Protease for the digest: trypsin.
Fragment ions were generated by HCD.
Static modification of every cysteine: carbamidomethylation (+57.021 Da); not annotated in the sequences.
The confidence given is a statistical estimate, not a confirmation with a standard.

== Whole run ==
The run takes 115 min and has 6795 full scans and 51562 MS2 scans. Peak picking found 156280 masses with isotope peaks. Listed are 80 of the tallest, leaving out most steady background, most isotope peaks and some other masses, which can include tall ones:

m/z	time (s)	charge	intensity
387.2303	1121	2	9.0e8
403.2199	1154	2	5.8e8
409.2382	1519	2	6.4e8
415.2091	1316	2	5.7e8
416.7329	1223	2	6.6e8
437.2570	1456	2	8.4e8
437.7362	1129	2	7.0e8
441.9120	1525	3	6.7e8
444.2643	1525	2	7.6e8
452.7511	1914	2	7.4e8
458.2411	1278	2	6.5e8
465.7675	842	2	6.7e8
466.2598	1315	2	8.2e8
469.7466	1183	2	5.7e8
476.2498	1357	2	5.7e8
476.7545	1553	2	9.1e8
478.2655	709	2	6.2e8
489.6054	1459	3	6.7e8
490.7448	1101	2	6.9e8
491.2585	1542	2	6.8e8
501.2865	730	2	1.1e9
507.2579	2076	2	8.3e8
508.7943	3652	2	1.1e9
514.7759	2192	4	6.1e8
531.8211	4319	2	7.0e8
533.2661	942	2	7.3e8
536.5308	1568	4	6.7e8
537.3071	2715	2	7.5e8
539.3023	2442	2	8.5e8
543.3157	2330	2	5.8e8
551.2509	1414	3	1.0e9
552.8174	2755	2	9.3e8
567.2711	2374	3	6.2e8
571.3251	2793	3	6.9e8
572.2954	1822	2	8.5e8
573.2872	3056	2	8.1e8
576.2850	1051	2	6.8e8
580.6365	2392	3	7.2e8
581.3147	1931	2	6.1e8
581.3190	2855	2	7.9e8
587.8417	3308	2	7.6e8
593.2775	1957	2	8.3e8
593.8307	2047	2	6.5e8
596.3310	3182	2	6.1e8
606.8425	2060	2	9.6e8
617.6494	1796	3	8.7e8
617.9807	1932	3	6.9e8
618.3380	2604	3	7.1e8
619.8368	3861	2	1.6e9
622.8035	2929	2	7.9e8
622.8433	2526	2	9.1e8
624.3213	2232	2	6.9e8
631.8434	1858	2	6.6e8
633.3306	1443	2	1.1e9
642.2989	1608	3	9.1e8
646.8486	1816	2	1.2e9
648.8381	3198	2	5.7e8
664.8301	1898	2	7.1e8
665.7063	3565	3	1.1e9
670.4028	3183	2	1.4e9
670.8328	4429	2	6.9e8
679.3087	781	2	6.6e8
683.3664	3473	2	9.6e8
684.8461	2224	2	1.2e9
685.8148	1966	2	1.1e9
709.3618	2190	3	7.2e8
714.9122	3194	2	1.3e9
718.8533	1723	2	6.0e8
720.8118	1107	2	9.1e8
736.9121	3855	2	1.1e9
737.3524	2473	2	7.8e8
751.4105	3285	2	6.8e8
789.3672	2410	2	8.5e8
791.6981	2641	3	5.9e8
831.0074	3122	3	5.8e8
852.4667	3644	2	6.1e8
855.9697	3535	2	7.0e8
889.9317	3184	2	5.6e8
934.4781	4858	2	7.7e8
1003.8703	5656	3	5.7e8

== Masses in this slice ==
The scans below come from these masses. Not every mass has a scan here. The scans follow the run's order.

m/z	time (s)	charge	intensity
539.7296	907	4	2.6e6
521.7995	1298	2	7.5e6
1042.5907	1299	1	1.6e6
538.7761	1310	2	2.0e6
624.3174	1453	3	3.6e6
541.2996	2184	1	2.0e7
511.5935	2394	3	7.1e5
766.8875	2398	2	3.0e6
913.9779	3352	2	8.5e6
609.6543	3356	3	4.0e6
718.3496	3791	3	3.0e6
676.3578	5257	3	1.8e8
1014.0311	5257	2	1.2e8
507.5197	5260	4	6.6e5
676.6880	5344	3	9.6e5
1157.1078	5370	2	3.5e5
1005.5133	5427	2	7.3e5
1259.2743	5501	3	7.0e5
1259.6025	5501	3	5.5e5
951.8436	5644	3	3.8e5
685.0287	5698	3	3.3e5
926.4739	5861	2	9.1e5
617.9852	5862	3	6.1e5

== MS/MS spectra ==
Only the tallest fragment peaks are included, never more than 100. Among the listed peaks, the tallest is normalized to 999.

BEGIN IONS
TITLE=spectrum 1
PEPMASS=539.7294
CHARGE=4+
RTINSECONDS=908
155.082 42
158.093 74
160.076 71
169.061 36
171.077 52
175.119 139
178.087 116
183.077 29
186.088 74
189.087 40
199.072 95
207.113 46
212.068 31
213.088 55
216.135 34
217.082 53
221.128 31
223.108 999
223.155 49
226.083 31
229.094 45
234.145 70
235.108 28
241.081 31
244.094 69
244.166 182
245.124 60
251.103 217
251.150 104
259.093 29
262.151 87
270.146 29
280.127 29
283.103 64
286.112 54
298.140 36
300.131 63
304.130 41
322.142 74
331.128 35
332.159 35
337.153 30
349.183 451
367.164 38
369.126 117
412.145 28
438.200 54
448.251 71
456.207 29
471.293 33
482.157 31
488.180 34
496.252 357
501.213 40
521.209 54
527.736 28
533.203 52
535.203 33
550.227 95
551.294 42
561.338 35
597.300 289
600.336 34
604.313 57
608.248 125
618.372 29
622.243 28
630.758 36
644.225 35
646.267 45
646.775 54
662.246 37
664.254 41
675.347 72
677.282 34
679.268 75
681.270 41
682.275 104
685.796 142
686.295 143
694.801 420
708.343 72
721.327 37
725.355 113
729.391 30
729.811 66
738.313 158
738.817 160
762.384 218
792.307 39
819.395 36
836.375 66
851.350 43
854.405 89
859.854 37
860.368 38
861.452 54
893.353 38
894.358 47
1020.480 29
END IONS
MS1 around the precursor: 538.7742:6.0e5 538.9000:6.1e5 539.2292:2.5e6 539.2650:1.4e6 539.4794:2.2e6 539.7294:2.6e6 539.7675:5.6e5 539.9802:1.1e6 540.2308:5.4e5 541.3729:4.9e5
Ion assignments: none made
Match: unassigned

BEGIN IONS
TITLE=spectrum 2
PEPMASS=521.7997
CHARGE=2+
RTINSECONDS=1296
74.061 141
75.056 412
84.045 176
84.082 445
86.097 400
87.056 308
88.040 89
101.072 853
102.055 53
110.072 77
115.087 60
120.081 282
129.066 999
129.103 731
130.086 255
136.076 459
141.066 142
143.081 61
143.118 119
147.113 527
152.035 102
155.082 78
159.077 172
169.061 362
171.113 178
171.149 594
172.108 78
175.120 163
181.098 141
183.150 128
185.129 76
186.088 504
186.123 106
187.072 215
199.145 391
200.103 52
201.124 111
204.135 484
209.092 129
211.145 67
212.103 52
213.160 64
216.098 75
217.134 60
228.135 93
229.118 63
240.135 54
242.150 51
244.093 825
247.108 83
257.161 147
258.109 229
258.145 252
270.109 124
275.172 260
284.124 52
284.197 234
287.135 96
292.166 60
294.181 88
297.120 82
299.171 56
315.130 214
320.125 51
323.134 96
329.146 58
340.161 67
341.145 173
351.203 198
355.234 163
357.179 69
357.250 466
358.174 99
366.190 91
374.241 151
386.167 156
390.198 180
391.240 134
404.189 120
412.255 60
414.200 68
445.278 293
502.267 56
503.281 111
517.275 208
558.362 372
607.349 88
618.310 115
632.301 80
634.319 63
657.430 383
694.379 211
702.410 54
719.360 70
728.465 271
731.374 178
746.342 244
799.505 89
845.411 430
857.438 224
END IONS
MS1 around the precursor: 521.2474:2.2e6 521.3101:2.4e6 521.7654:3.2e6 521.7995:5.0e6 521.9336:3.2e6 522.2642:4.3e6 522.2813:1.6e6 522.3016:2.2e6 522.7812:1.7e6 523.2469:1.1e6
Ion assignments:
84.045,immonium Q-NH3
84.082,immonium K-NH3
86.097,immonium L/I
88.040,immonium D
101.072,a2
129.066,b2
129.103,y1-H2O
130.086,y1-NH3
147.113,y1
216.098,a3
242.150,internal-AAV
244.093,b3
257.161,y2-H2O
258.109,internal-ADA
258.145,y2-NH3
275.172,y2
284.197,internal-AVI
287.135,a4
297.120,b4-H2O
299.171,internal-AVQ
315.130,b4
329.146,internal-ADAA
355.234,internal-AAVI
357.179,internal-DAAV
358.174,a5
374.241,y3
386.167,b5
412.255,internal-IAVQ
445.278,y4
558.362,y5
657.430,y6
728.465,y7
799.505,y8
Match: GADAAVIAVQK - 0.99
Probable co-eluting peptide: GQYSSYPIK (2+, m/z 521.77): b2 186.088, y3 357.250, y5 607.349, y6 694.379, y7 857.438

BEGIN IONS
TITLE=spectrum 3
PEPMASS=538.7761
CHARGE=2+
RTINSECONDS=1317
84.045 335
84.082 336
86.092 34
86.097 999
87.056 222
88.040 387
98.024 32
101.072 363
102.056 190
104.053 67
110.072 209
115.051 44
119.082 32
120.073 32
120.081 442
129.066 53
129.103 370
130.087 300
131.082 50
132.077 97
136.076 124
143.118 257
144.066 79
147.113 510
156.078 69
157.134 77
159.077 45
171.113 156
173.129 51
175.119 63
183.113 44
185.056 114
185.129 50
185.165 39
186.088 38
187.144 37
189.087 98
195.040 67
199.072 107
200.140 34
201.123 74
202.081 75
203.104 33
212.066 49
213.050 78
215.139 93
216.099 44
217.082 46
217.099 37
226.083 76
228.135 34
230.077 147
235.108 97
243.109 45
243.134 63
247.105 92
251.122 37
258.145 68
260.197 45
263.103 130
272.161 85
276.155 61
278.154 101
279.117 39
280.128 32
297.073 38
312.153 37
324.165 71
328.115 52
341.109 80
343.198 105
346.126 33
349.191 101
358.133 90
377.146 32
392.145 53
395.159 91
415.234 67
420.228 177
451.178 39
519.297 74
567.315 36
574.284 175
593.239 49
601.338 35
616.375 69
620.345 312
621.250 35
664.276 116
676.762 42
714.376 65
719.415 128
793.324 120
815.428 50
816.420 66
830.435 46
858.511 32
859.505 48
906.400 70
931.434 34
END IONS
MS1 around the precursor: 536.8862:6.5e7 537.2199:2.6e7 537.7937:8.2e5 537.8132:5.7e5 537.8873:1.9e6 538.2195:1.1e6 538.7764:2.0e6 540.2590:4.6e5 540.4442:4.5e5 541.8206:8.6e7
Ion assignments:
84.045,immonium Q-NH3
84.082,immonium K-NH3
87.056,immonium N
88.040,a1
101.072,immonium Q
104.053,immonium M
129.103,y1-H2O
130.087,y1-NH3
147.113,y1
202.081,a2
212.066,b2-H2O
213.050,b2-NH3
230.077,b2
272.161,internal-TVA
278.154,y2
341.109,b3-NH3
343.198,internal-TVAA
349.191,y3
358.133,b3
415.234,y8-H2O^2+
420.228,y4
519.297,y5
620.345,y6
719.415,y7
Match: DNQVTVAAMK - 0.99

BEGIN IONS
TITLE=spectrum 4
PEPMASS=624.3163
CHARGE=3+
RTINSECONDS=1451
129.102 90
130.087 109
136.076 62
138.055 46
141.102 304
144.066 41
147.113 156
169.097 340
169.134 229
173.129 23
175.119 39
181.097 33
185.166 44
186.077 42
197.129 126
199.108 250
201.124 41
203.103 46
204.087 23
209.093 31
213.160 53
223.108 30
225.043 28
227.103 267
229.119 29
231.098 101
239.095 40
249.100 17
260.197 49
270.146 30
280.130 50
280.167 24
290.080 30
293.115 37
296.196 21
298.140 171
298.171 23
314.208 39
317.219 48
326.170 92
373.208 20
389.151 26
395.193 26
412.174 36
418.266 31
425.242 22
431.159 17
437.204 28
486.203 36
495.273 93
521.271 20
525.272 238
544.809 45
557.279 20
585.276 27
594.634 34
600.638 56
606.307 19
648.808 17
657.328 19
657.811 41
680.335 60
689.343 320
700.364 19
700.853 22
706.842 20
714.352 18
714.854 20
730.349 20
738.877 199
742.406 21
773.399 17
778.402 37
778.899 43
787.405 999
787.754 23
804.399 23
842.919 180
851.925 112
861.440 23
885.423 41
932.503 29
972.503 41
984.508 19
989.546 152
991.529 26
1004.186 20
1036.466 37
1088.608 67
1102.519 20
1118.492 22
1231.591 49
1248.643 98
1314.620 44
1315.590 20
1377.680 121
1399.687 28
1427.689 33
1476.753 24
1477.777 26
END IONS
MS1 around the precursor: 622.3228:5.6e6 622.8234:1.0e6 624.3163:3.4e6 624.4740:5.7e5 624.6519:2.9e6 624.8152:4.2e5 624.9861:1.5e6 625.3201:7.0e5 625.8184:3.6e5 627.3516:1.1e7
Ion assignments:
129.102,y1-H2O
130.087,y1-NH3
141.102,a2
147.113,y1
169.097,b2
169.134,internal-PV-CO
197.129,internal-PV
199.108,internal-PE-CO
201.124,y4-NH3^2+
209.093,internal-PE-H2O
227.103,internal-PE
229.119,internal-VE
260.197,y2
270.146,a3
280.130,b3-H2O
290.080,internal-EC
298.140,b3
317.219,y3
326.170,internal-EPV
389.151,internal-VEC
395.193,b4
418.266,y4
486.203,internal-PVEC
495.273,y10^2+
525.272,y15^3+
544.809,y11^2+
600.638,y17^3+
680.335,y13-H2O^2+
689.343,y13^2+
738.877,y14^2+
778.402,y15-H2O^2+
778.899,y15-NH3^2+
787.405,y15^2+
842.919,y16-H2O^2+
851.925,y16^2+
972.503,y10-NH3
989.546,y10
1088.608,y11
1248.643,y12
1377.680,y13
1476.753,y14
Match: APEPVECVGSRPSSTGLK - 0.99

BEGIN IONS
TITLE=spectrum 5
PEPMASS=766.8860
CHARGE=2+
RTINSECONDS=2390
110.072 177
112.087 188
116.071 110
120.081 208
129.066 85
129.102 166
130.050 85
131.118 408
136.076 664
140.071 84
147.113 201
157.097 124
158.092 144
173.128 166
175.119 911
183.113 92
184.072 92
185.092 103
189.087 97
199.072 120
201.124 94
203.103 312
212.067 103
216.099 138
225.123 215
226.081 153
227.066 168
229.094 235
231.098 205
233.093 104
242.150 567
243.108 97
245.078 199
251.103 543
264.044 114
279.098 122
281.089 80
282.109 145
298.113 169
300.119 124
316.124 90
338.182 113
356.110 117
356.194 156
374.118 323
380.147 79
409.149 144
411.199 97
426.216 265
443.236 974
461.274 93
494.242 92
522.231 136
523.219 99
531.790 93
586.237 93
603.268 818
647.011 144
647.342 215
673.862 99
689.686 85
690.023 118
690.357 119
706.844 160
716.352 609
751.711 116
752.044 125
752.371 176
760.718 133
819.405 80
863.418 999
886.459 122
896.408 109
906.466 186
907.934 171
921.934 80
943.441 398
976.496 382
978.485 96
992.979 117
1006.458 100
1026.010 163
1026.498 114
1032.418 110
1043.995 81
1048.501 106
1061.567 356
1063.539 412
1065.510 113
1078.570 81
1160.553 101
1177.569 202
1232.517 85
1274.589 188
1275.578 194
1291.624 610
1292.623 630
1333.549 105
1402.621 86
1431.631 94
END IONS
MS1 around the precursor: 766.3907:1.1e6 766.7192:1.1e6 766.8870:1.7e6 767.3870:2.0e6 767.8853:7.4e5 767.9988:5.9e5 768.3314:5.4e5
Ion assignments:
112.087,immonium R-NH3
120.081,immonium F
158.092,y1-NH3
175.119,y1
225.123,b2-NH3
242.150,b2
298.113,internal-NNS-H2O
316.124,internal-NNS
338.182,b3-H2O
356.194,b3
443.236,y4
461.274,internal-SLFI
586.237,y5-NH3
603.268,y5
716.352,y6
863.418,y7
976.496,y8
1063.539,y9
1160.553,y10-NH3
1177.569,y10
1274.589,y11-NH3
1291.624,y11
1292.623,y11 13C
Match: IQNNSLFICPGNR - 0.99

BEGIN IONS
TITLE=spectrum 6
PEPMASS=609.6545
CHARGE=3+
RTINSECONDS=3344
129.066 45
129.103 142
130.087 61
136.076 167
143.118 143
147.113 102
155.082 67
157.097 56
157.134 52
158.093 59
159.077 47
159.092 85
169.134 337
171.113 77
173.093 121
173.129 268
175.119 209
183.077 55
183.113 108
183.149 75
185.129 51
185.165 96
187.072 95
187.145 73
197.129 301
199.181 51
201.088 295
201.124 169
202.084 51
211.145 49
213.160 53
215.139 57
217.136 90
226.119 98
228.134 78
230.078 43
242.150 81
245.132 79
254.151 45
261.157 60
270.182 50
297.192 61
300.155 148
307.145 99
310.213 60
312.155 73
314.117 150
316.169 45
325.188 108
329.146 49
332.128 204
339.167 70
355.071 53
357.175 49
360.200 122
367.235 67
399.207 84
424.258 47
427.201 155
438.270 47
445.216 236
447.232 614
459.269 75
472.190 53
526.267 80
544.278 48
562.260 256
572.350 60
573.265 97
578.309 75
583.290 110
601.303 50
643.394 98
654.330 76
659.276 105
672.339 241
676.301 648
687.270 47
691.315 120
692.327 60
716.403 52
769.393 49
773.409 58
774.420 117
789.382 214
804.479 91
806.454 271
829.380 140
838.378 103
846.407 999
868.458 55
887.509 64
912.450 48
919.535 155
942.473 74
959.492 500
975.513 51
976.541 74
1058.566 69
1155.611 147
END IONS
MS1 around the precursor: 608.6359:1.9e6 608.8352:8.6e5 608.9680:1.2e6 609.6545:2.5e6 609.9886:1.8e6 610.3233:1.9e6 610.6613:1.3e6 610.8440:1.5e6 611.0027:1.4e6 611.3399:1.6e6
Ion assignments:
129.066,internal-GA
129.103,internal-VG-CO
143.118,internal-IG-CO
157.097,internal-VG
158.093,y1-NH3
169.134,internal-PV-CO
171.113,internal-IG
173.093,a2
175.119,y1
183.077,b2-H2O
185.165,internal-LV-CO
197.129,internal-PV
201.088,b2
202.084,internal-SGG
213.160,internal-LV
217.136,internal-ML-CO
226.119,internal-GAP
228.134,internal-LN
230.078,internal-ND
245.132,internal-ML
270.182,internal-LVG
310.213,internal-PVI
314.117,b3-H2O
316.169,internal-AML
325.188,internal-VGAP
332.128,b3
360.200,y4
367.235,internal-PVIG
427.201,b4-H2O
445.216,b4
447.232,y5
526.267,b5-H2O
544.278,b5
562.260,y6
578.309,y12^2+
583.290,b6-H2O
601.303,b6
654.330,b7-H2O
659.276,y7-NH3
672.339,b7
676.301,y7
769.393,b8
789.382,y8
829.380,y9-NH3
846.407,y9
868.458,b9
942.473,y10-NH3
959.492,y10
1058.566,y11
1155.611,y12
Match: EAMLVGAPVIGLNDSGGAR - 0.99

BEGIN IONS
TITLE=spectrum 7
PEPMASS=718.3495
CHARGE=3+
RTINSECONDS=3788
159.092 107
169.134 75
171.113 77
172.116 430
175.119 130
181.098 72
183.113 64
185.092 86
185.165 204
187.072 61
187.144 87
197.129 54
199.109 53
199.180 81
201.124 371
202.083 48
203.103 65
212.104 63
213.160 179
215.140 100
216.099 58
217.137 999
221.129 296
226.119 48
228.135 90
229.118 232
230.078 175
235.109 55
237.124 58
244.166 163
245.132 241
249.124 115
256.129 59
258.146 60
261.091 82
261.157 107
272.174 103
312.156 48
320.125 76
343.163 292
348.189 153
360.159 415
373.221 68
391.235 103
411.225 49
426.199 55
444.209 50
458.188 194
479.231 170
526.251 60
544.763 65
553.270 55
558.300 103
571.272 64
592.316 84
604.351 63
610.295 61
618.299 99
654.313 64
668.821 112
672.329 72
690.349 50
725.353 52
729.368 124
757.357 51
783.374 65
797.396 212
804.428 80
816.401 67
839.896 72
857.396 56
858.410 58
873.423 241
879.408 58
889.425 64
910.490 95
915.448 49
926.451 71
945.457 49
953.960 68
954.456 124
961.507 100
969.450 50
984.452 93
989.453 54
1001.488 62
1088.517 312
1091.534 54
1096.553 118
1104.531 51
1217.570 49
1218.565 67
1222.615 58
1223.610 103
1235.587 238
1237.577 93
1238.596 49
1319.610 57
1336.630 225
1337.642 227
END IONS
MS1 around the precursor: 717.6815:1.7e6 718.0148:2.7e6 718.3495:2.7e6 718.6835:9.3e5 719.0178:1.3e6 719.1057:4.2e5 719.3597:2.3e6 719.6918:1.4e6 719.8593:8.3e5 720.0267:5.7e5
Ion assignments:
217.137,a2
245.132,b2
261.157,y2
343.163,internal-DLN
348.189,y3
360.159,b3
444.209,internal-NDLT
458.188,internal-DLND
479.231,y4
544.763,y10^2+
592.316,y5
618.299,y11^2+
668.821,y12^2+
725.353,y13^2+
729.368,y6
797.396,b7-H2O
816.401,y7
839.896,y15^2+
873.423,y8
945.457,y17-NH3^2+
953.960,y17^2+
954.456,y17^2+ 13C
984.452,y9-NH3
1001.488,y9
1088.517,y10
1217.570,y11-H2O
1218.565,y11-NH3
1235.587,y11
1319.610,y12-NH3
1336.630,y12
1337.642,y12 13C
Match: MLDLNDLTFSQGSHLMSNK picked at isotope +2 - 0.99

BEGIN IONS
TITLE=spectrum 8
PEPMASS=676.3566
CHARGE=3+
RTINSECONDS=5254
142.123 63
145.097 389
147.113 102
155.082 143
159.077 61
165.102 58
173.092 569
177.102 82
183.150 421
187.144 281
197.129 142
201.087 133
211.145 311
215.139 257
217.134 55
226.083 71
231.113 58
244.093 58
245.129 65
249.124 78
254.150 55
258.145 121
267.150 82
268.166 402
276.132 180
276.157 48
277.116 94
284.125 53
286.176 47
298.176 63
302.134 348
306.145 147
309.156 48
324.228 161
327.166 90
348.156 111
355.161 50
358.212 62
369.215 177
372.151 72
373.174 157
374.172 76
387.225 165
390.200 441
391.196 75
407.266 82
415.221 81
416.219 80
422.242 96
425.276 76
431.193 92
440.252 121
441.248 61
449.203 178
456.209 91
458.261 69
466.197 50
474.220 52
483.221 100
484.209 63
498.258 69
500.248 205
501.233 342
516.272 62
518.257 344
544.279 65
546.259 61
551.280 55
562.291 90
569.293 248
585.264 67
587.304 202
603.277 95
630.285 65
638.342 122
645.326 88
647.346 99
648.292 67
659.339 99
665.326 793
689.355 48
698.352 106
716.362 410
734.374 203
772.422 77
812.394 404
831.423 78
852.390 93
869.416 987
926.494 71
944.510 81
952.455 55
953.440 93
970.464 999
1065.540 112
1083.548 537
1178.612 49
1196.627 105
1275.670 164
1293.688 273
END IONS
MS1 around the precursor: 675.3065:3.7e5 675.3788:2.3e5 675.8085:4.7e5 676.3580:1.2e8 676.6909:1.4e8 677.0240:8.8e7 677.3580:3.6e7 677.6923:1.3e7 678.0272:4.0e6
Ion assignments:
145.097,a2
147.113,y1
155.082,b2-H2O
159.077,internal-TG
173.092,b2
183.150,internal-PI-CO
187.144,internal-TI-CO
197.129,internal-TI-H2O
201.087,internal-AE
211.145,internal-PI
215.139,internal-TI
217.134,internal-FP-CO
226.083,internal-NE-H2O
244.093,internal-NE
245.129,internal-FP
258.145,y2-H2O
268.166,b3-H2O
276.132,internal-FQ
276.157,y2
284.125,internal-TAE-H2O
286.176,b3
302.134,internal-TAE
306.145,internal-TGF
324.228,internal-PIL
348.156,internal-AEF
358.212,internal-FPI
369.215,b4-H2O
372.151,internal-QNE
373.174,y3-NH3
374.172,internal-EFP
387.225,b4
390.200,y3
415.221,internal-ITAE
425.276,internal-PILT
440.252,b5-H2O
449.203,internal-TAEF
458.261,b5
500.248,y4-H2O
501.233,y4-NH3
518.257,y4
569.293,b6-H2O
587.304,b6
638.342,y11-H2O^2+
647.346,y11^2+
665.326,y5
716.362,b7-H2O
734.374,b7
812.394,y6
831.423,b8
852.390,y7-NH3
869.416,y7
926.494,b9-H2O
944.510,b9
952.455,y8-H2O
953.440,y8-NH3
970.464,y8
1065.540,y9-H2O
1083.548,y9
1178.612,y10-H2O
1196.627,y10
1275.670,y11-H2O
1293.688,y11
Match: ATITAEFPILTGFFQNEK - 0.99

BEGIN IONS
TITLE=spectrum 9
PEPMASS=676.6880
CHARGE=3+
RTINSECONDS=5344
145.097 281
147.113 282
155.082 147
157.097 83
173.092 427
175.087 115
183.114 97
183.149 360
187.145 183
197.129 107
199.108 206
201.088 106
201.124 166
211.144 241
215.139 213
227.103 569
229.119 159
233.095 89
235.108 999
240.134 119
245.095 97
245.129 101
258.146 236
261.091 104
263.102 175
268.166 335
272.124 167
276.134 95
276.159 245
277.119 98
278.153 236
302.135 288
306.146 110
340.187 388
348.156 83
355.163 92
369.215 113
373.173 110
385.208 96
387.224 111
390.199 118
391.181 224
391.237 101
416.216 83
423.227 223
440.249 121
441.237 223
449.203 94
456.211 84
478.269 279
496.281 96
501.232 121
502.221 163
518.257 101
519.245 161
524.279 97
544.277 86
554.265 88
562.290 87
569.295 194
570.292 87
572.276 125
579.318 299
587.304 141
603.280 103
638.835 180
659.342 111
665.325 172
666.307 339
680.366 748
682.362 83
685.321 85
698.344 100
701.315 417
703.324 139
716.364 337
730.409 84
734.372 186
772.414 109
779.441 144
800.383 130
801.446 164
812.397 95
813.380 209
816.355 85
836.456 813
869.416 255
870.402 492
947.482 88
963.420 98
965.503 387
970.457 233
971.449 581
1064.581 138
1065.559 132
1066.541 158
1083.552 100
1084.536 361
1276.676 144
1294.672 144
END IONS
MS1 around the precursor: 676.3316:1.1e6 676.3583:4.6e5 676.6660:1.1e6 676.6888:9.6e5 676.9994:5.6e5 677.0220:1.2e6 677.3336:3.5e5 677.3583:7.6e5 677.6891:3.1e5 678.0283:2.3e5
Relative to scan 8, the neutral mass is about 0.99 Da heavier. Recurring here: that scan's b2, b4, b6, b7, y1 and y2. Shifted by that mass: that scan's y4 to 519.245, y5 to 666.307, y6 to 813.380, y7 to 870.402, y8 to 971.449.
Ion assignments:
145.097,a2
147.113,y1
155.082,b2-H2O
173.092,b2
258.146,y2-H2O
268.166,b3-H2O
276.159,y2
302.135,internal-TAE
306.146,internal-TGF
348.156,internal-AEF
369.215,b4-H2O
373.173,y3-H2O
387.224,b4
391.181,y3
440.249,b5-H2O
449.203,internal-TAEF
501.232,y4-H2O
502.221,y4-NH3
519.245,y4
569.295,b6-H2O
587.304,b6
638.835,y11-H2O^2+
666.307,y5
716.364,b7-H2O
734.372,b7
813.380,y6
870.402,y7
971.449,y8
1084.536,y9
1294.672,y11
Match: ATITAEFPILTGFFQN[Deamidated]EK - 0.75; else ATITAEFPILTGFFQ[Deamidated]NEK - 0.15
Positional isomers that this scan does not fully resolve.

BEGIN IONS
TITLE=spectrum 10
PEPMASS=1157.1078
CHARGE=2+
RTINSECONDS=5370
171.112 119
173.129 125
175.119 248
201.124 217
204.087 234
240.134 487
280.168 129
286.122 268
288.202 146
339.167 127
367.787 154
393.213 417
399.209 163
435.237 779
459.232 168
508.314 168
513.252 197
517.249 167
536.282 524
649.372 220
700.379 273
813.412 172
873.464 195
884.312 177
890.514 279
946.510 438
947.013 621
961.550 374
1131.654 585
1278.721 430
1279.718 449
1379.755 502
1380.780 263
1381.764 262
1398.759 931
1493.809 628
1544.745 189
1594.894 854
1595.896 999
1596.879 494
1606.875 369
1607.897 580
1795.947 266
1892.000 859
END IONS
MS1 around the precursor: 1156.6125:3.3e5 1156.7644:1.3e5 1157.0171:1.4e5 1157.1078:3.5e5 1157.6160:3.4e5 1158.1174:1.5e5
Ion assignments:
171.112,internal-GI
173.129,a2
175.119,y1
201.124,b2
240.134,b3-H2O
286.122,internal-PGM
399.209,internal-PGML
435.237,y3
513.252,internal-PGMLN
536.282,y4
649.372,y5
890.514,y7
946.510,y17^2+
947.013,y17^2+ 13C
961.550,y8
1131.654,y10
1278.721,y11
1279.718,y11 13C
1379.755,y12
1493.809,y13
1606.875,y14
1892.000,y17
Match: ISGYPGMLNTFGIAQLLTPYR picked at isotope +1 - 0.85

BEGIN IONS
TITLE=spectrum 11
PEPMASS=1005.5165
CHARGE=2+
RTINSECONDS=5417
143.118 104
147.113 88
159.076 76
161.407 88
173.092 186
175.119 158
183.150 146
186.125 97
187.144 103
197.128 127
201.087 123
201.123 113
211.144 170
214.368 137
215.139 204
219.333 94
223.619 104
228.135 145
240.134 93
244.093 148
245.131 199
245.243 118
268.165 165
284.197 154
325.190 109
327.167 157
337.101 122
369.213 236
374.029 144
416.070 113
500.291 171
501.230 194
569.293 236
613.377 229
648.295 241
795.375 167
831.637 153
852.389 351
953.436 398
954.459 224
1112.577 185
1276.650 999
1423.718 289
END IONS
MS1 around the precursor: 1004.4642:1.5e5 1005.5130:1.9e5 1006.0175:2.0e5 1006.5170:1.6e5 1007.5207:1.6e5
Compared with scan 8, this peptide measures about 17.03 Da lighter. Recurring here: scan 8's b2 and y1. Shifted by that mass: scan 8's y4 to 501.230, y5 to 648.295, y6 to 795.375, y7 to 852.389, y8 to 953.436.
Ion assignments:
147.113,y1
159.076,internal-TG
173.092,b2
183.150,internal-PI-CO
187.144,internal-TI-CO
197.128,internal-TI-H2O
201.087,internal-AE
211.144,internal-PI
215.139,internal-TI
268.165,b3-H2O
369.213,b4-H2O
501.230,y4
569.293,b6-H2O
648.295,y5
795.375,y6
852.389,y7
953.436,y8
1276.650,y11
1423.718,y12
Match: ATITAEFPILTGFFQN[Ammonia-loss]EK - 0.55; else ATITAEFPILTGFFQ[Ammonia-loss]NEK - 0.20
Positional isomers that this scan does not fully resolve.

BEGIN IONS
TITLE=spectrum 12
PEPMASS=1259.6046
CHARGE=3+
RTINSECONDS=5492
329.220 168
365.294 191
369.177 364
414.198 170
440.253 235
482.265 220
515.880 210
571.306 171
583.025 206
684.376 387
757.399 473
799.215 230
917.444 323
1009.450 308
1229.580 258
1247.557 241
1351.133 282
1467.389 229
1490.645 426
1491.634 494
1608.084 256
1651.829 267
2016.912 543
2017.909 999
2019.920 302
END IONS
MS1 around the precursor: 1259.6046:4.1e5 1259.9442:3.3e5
Ion assignments:
369.177,b4-H2O
440.253,internal-PTLQ
482.265,b5-H2O
571.306,b6
684.376,internal-PFPTLQ
757.399,y6
917.444,y7
1009.450,y17^2+
1247.557,y10
1351.133,y23^2+
1490.645,y12
2017.909,y17
Match: DLGTIAFEDIPFPTLQPSQ[Deamidated]TIDQSENCPEGWIR picked at isotope +1 - 0.35; else DLGTIAFEDIPFPTLQPSQTIDQ[Deamidated]SENCPEGWIR picked at isotope +1 - 0.20

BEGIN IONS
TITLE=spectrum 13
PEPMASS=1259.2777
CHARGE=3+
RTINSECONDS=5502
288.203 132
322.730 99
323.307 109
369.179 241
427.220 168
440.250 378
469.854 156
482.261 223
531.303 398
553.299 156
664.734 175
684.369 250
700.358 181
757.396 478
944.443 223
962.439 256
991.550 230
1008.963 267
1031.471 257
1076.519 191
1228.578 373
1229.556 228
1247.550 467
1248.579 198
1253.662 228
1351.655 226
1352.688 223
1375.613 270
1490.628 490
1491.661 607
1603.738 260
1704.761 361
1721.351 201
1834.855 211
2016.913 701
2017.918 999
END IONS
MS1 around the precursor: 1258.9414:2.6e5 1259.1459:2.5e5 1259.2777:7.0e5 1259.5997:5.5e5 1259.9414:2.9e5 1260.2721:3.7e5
Ion assignments:
288.203,y2
369.179,b4-H2O
440.250,internal-PTLQ
482.261,b5-H2O
531.303,y4
553.299,b6-H2O
684.369,internal-PFPTLQ
700.358,b7-H2O
757.396,y6
944.443,b9-H2O
962.439,b9
1008.963,y17^2+
1031.471,y8
1228.578,y21^2+
1229.556,y10-H2O
1247.550,y10
1375.613,y11
1490.628,y12
1603.738,y13
1704.761,y14
2016.913,y17
2017.918,y17 13C
Match: DLGTIAFEDIPFPTLQPSQTIDQSENCPEGWIR picked at isotope +1 - 0.90

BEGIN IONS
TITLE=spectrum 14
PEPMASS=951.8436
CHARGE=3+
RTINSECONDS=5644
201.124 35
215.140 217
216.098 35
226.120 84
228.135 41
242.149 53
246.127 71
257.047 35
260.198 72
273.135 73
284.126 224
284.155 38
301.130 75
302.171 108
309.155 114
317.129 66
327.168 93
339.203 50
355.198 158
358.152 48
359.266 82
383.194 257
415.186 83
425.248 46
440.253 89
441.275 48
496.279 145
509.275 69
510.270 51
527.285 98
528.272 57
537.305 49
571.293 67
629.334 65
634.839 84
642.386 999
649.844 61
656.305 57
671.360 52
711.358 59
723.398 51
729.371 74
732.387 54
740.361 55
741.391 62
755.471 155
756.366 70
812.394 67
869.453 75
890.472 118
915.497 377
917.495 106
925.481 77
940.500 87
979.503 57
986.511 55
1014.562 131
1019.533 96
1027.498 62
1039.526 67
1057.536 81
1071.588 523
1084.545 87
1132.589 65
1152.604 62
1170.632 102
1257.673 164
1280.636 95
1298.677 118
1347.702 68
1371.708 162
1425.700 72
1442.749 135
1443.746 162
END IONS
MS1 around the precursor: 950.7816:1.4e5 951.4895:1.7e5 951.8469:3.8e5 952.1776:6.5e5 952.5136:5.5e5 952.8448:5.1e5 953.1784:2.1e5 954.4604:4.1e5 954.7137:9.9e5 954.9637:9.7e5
Ion assignments:
201.124,internal-LS
215.140,b2
226.120,internal-PGA
228.135,internal-GGL
242.149,internal-GLA
260.198,y2
273.135,internal-NW-CO
284.126,internal-PAD
301.130,internal-NW
302.171,b3
317.129,internal-GVC
327.168,internal-PGAT
355.198,internal-LSPG
358.152,internal-NWG
359.266,y3
383.194,internal-PADV
440.253,internal-PGATL
496.279,internal-PADVL
509.275,b6-H2O
527.285,b6
571.293,internal-PGATLM
629.334,y11^2+
642.386,y6
723.398,b8-H2O
755.471,y7
890.472,y17-NH3^2+
915.497,y8
925.481,b10-H2O
1014.562,y9
1039.526,b12-H2O
1057.536,b12
1071.588,y10
1152.604,b13-H2O
1170.632,b13
1257.673,y11
1298.677,b15
1371.708,y12
1425.700,y13-NH3
1442.749,y13
1443.746,y13 13C
Match: TLSPGATLMAGGLAGIANWGVCIPADVLK - 0.99

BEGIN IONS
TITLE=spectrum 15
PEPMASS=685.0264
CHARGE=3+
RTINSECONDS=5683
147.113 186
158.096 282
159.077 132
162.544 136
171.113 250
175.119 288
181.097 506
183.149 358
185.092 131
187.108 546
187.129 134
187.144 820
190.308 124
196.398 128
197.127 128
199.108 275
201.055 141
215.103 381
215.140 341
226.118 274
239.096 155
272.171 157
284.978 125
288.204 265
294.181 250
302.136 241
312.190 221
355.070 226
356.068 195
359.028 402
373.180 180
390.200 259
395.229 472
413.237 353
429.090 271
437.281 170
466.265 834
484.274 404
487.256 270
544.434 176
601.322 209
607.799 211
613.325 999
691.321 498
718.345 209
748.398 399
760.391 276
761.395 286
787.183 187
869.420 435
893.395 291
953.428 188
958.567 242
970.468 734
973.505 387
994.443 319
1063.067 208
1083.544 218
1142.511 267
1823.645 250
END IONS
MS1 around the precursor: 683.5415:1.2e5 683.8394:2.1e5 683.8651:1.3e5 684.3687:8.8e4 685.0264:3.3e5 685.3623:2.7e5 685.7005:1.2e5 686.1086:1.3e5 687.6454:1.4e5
Compared with scan 8, the neutral mass is about 26.01 Da heavier. Shared peaks include that scan's y1, y3, y7, y8 and y9. Shifted by that mass: that scan's b2 to 199.108, b3 to 312.190, b4 to 413.237, b5 to 484.274, b6 to 613.325.
Ion assignments:
147.113,y1
171.113,a2
181.097,b2-H2O
199.108,b2
294.181,b3-H2O
302.136,internal-TAE
312.190,b3
390.200,y3
395.229,b4-H2O
413.237,b4
466.265,b5-H2O
484.274,b5
487.256,internal-EFPI
613.325,b6
760.391,b7
869.420,y7
953.428,y8-NH3
970.468,y8
1083.544,y9
Match: [Delta:H(2)C(2)]-ATITAEFPILTGFFQNEK - 0.90

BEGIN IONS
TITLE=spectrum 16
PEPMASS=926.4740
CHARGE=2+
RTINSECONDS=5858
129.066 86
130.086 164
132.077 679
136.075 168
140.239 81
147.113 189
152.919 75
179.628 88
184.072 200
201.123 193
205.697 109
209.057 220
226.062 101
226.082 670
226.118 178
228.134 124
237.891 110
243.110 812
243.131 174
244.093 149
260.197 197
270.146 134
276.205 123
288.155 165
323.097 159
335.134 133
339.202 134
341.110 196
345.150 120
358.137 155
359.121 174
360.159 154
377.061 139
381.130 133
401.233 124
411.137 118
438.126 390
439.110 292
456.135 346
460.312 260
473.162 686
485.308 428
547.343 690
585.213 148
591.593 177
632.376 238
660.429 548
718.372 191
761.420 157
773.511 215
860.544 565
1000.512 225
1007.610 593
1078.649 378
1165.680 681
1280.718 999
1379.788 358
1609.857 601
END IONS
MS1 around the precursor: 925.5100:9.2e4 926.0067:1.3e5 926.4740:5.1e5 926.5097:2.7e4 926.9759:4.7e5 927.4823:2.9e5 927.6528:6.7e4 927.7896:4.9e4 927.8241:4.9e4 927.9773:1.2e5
Ion assignments:
130.086,y1-NH3
147.113,y1
201.123,internal-SL
226.082,b2-NH3
243.110,b2
244.093,internal-QD
260.197,y2
270.146,internal-ISS-H2O
288.155,internal-ISS
341.110,b3-NH3
358.137,b3
359.121,internal-QDD
456.135,b4-NH3
460.312,y4
473.162,b4
547.343,y5
660.429,y6
773.511,y7
860.544,y8
1007.610,y9
1078.649,y10
1165.680,y11
1280.718,y12
1379.788,y13
1609.857,y15
Match: NQDDVDSAFSLISSLLK - 0.99

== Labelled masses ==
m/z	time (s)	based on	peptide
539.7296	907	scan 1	not assigned
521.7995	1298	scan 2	GADAAVIAVQK
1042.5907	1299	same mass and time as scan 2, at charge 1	GADAAVIAVQK
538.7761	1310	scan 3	DNQVTVAAMK
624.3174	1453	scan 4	APEPVECVGSRPSSTGLK
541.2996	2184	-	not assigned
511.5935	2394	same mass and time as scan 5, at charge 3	IQNNSLFICPGNR
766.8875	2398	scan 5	IQNNSLFICPGNR
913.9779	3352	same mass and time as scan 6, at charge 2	EAMLVGAPVIGLNDSGGAR
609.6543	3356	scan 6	EAMLVGAPVIGLNDSGGAR
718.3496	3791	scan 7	MLDLNDLTFSQGSHLMSNK picked at isotope +2
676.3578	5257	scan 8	ATITAEFPILTGFFQNEK
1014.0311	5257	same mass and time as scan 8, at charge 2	ATITAEFPILTGFFQNEK
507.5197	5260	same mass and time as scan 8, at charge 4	ATITAEFPILTGFFQNEK
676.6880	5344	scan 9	ATITAEFPILTGFFQN[Deamidated]EK (site uncertain)
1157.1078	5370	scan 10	ISGYPGMLNTFGIAQLLTPYR picked at isotope +1
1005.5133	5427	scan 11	ATITAEFPILTGFFQN[Ammonia-loss]EK (uncertain)
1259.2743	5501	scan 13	DLGTIAFEDIPFPTLQPSQTIDQSENCPEGWIR picked at isotope +1
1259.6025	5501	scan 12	DLGTIAFEDIPFPTLQPSQ[Deamidated]TIDQSENCPEGWIR picked at isotope +1 (only a guess)
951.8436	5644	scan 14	TLSPGATLMAGGLAGIANWGVCIPADVLK
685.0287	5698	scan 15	[Delta:H(2)C(2)]-ATITAEFPILTGFFQNEK
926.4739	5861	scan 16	NQDDVDSAFSLISSLLK
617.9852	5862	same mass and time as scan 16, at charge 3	NQDDVDSAFSLISSLLK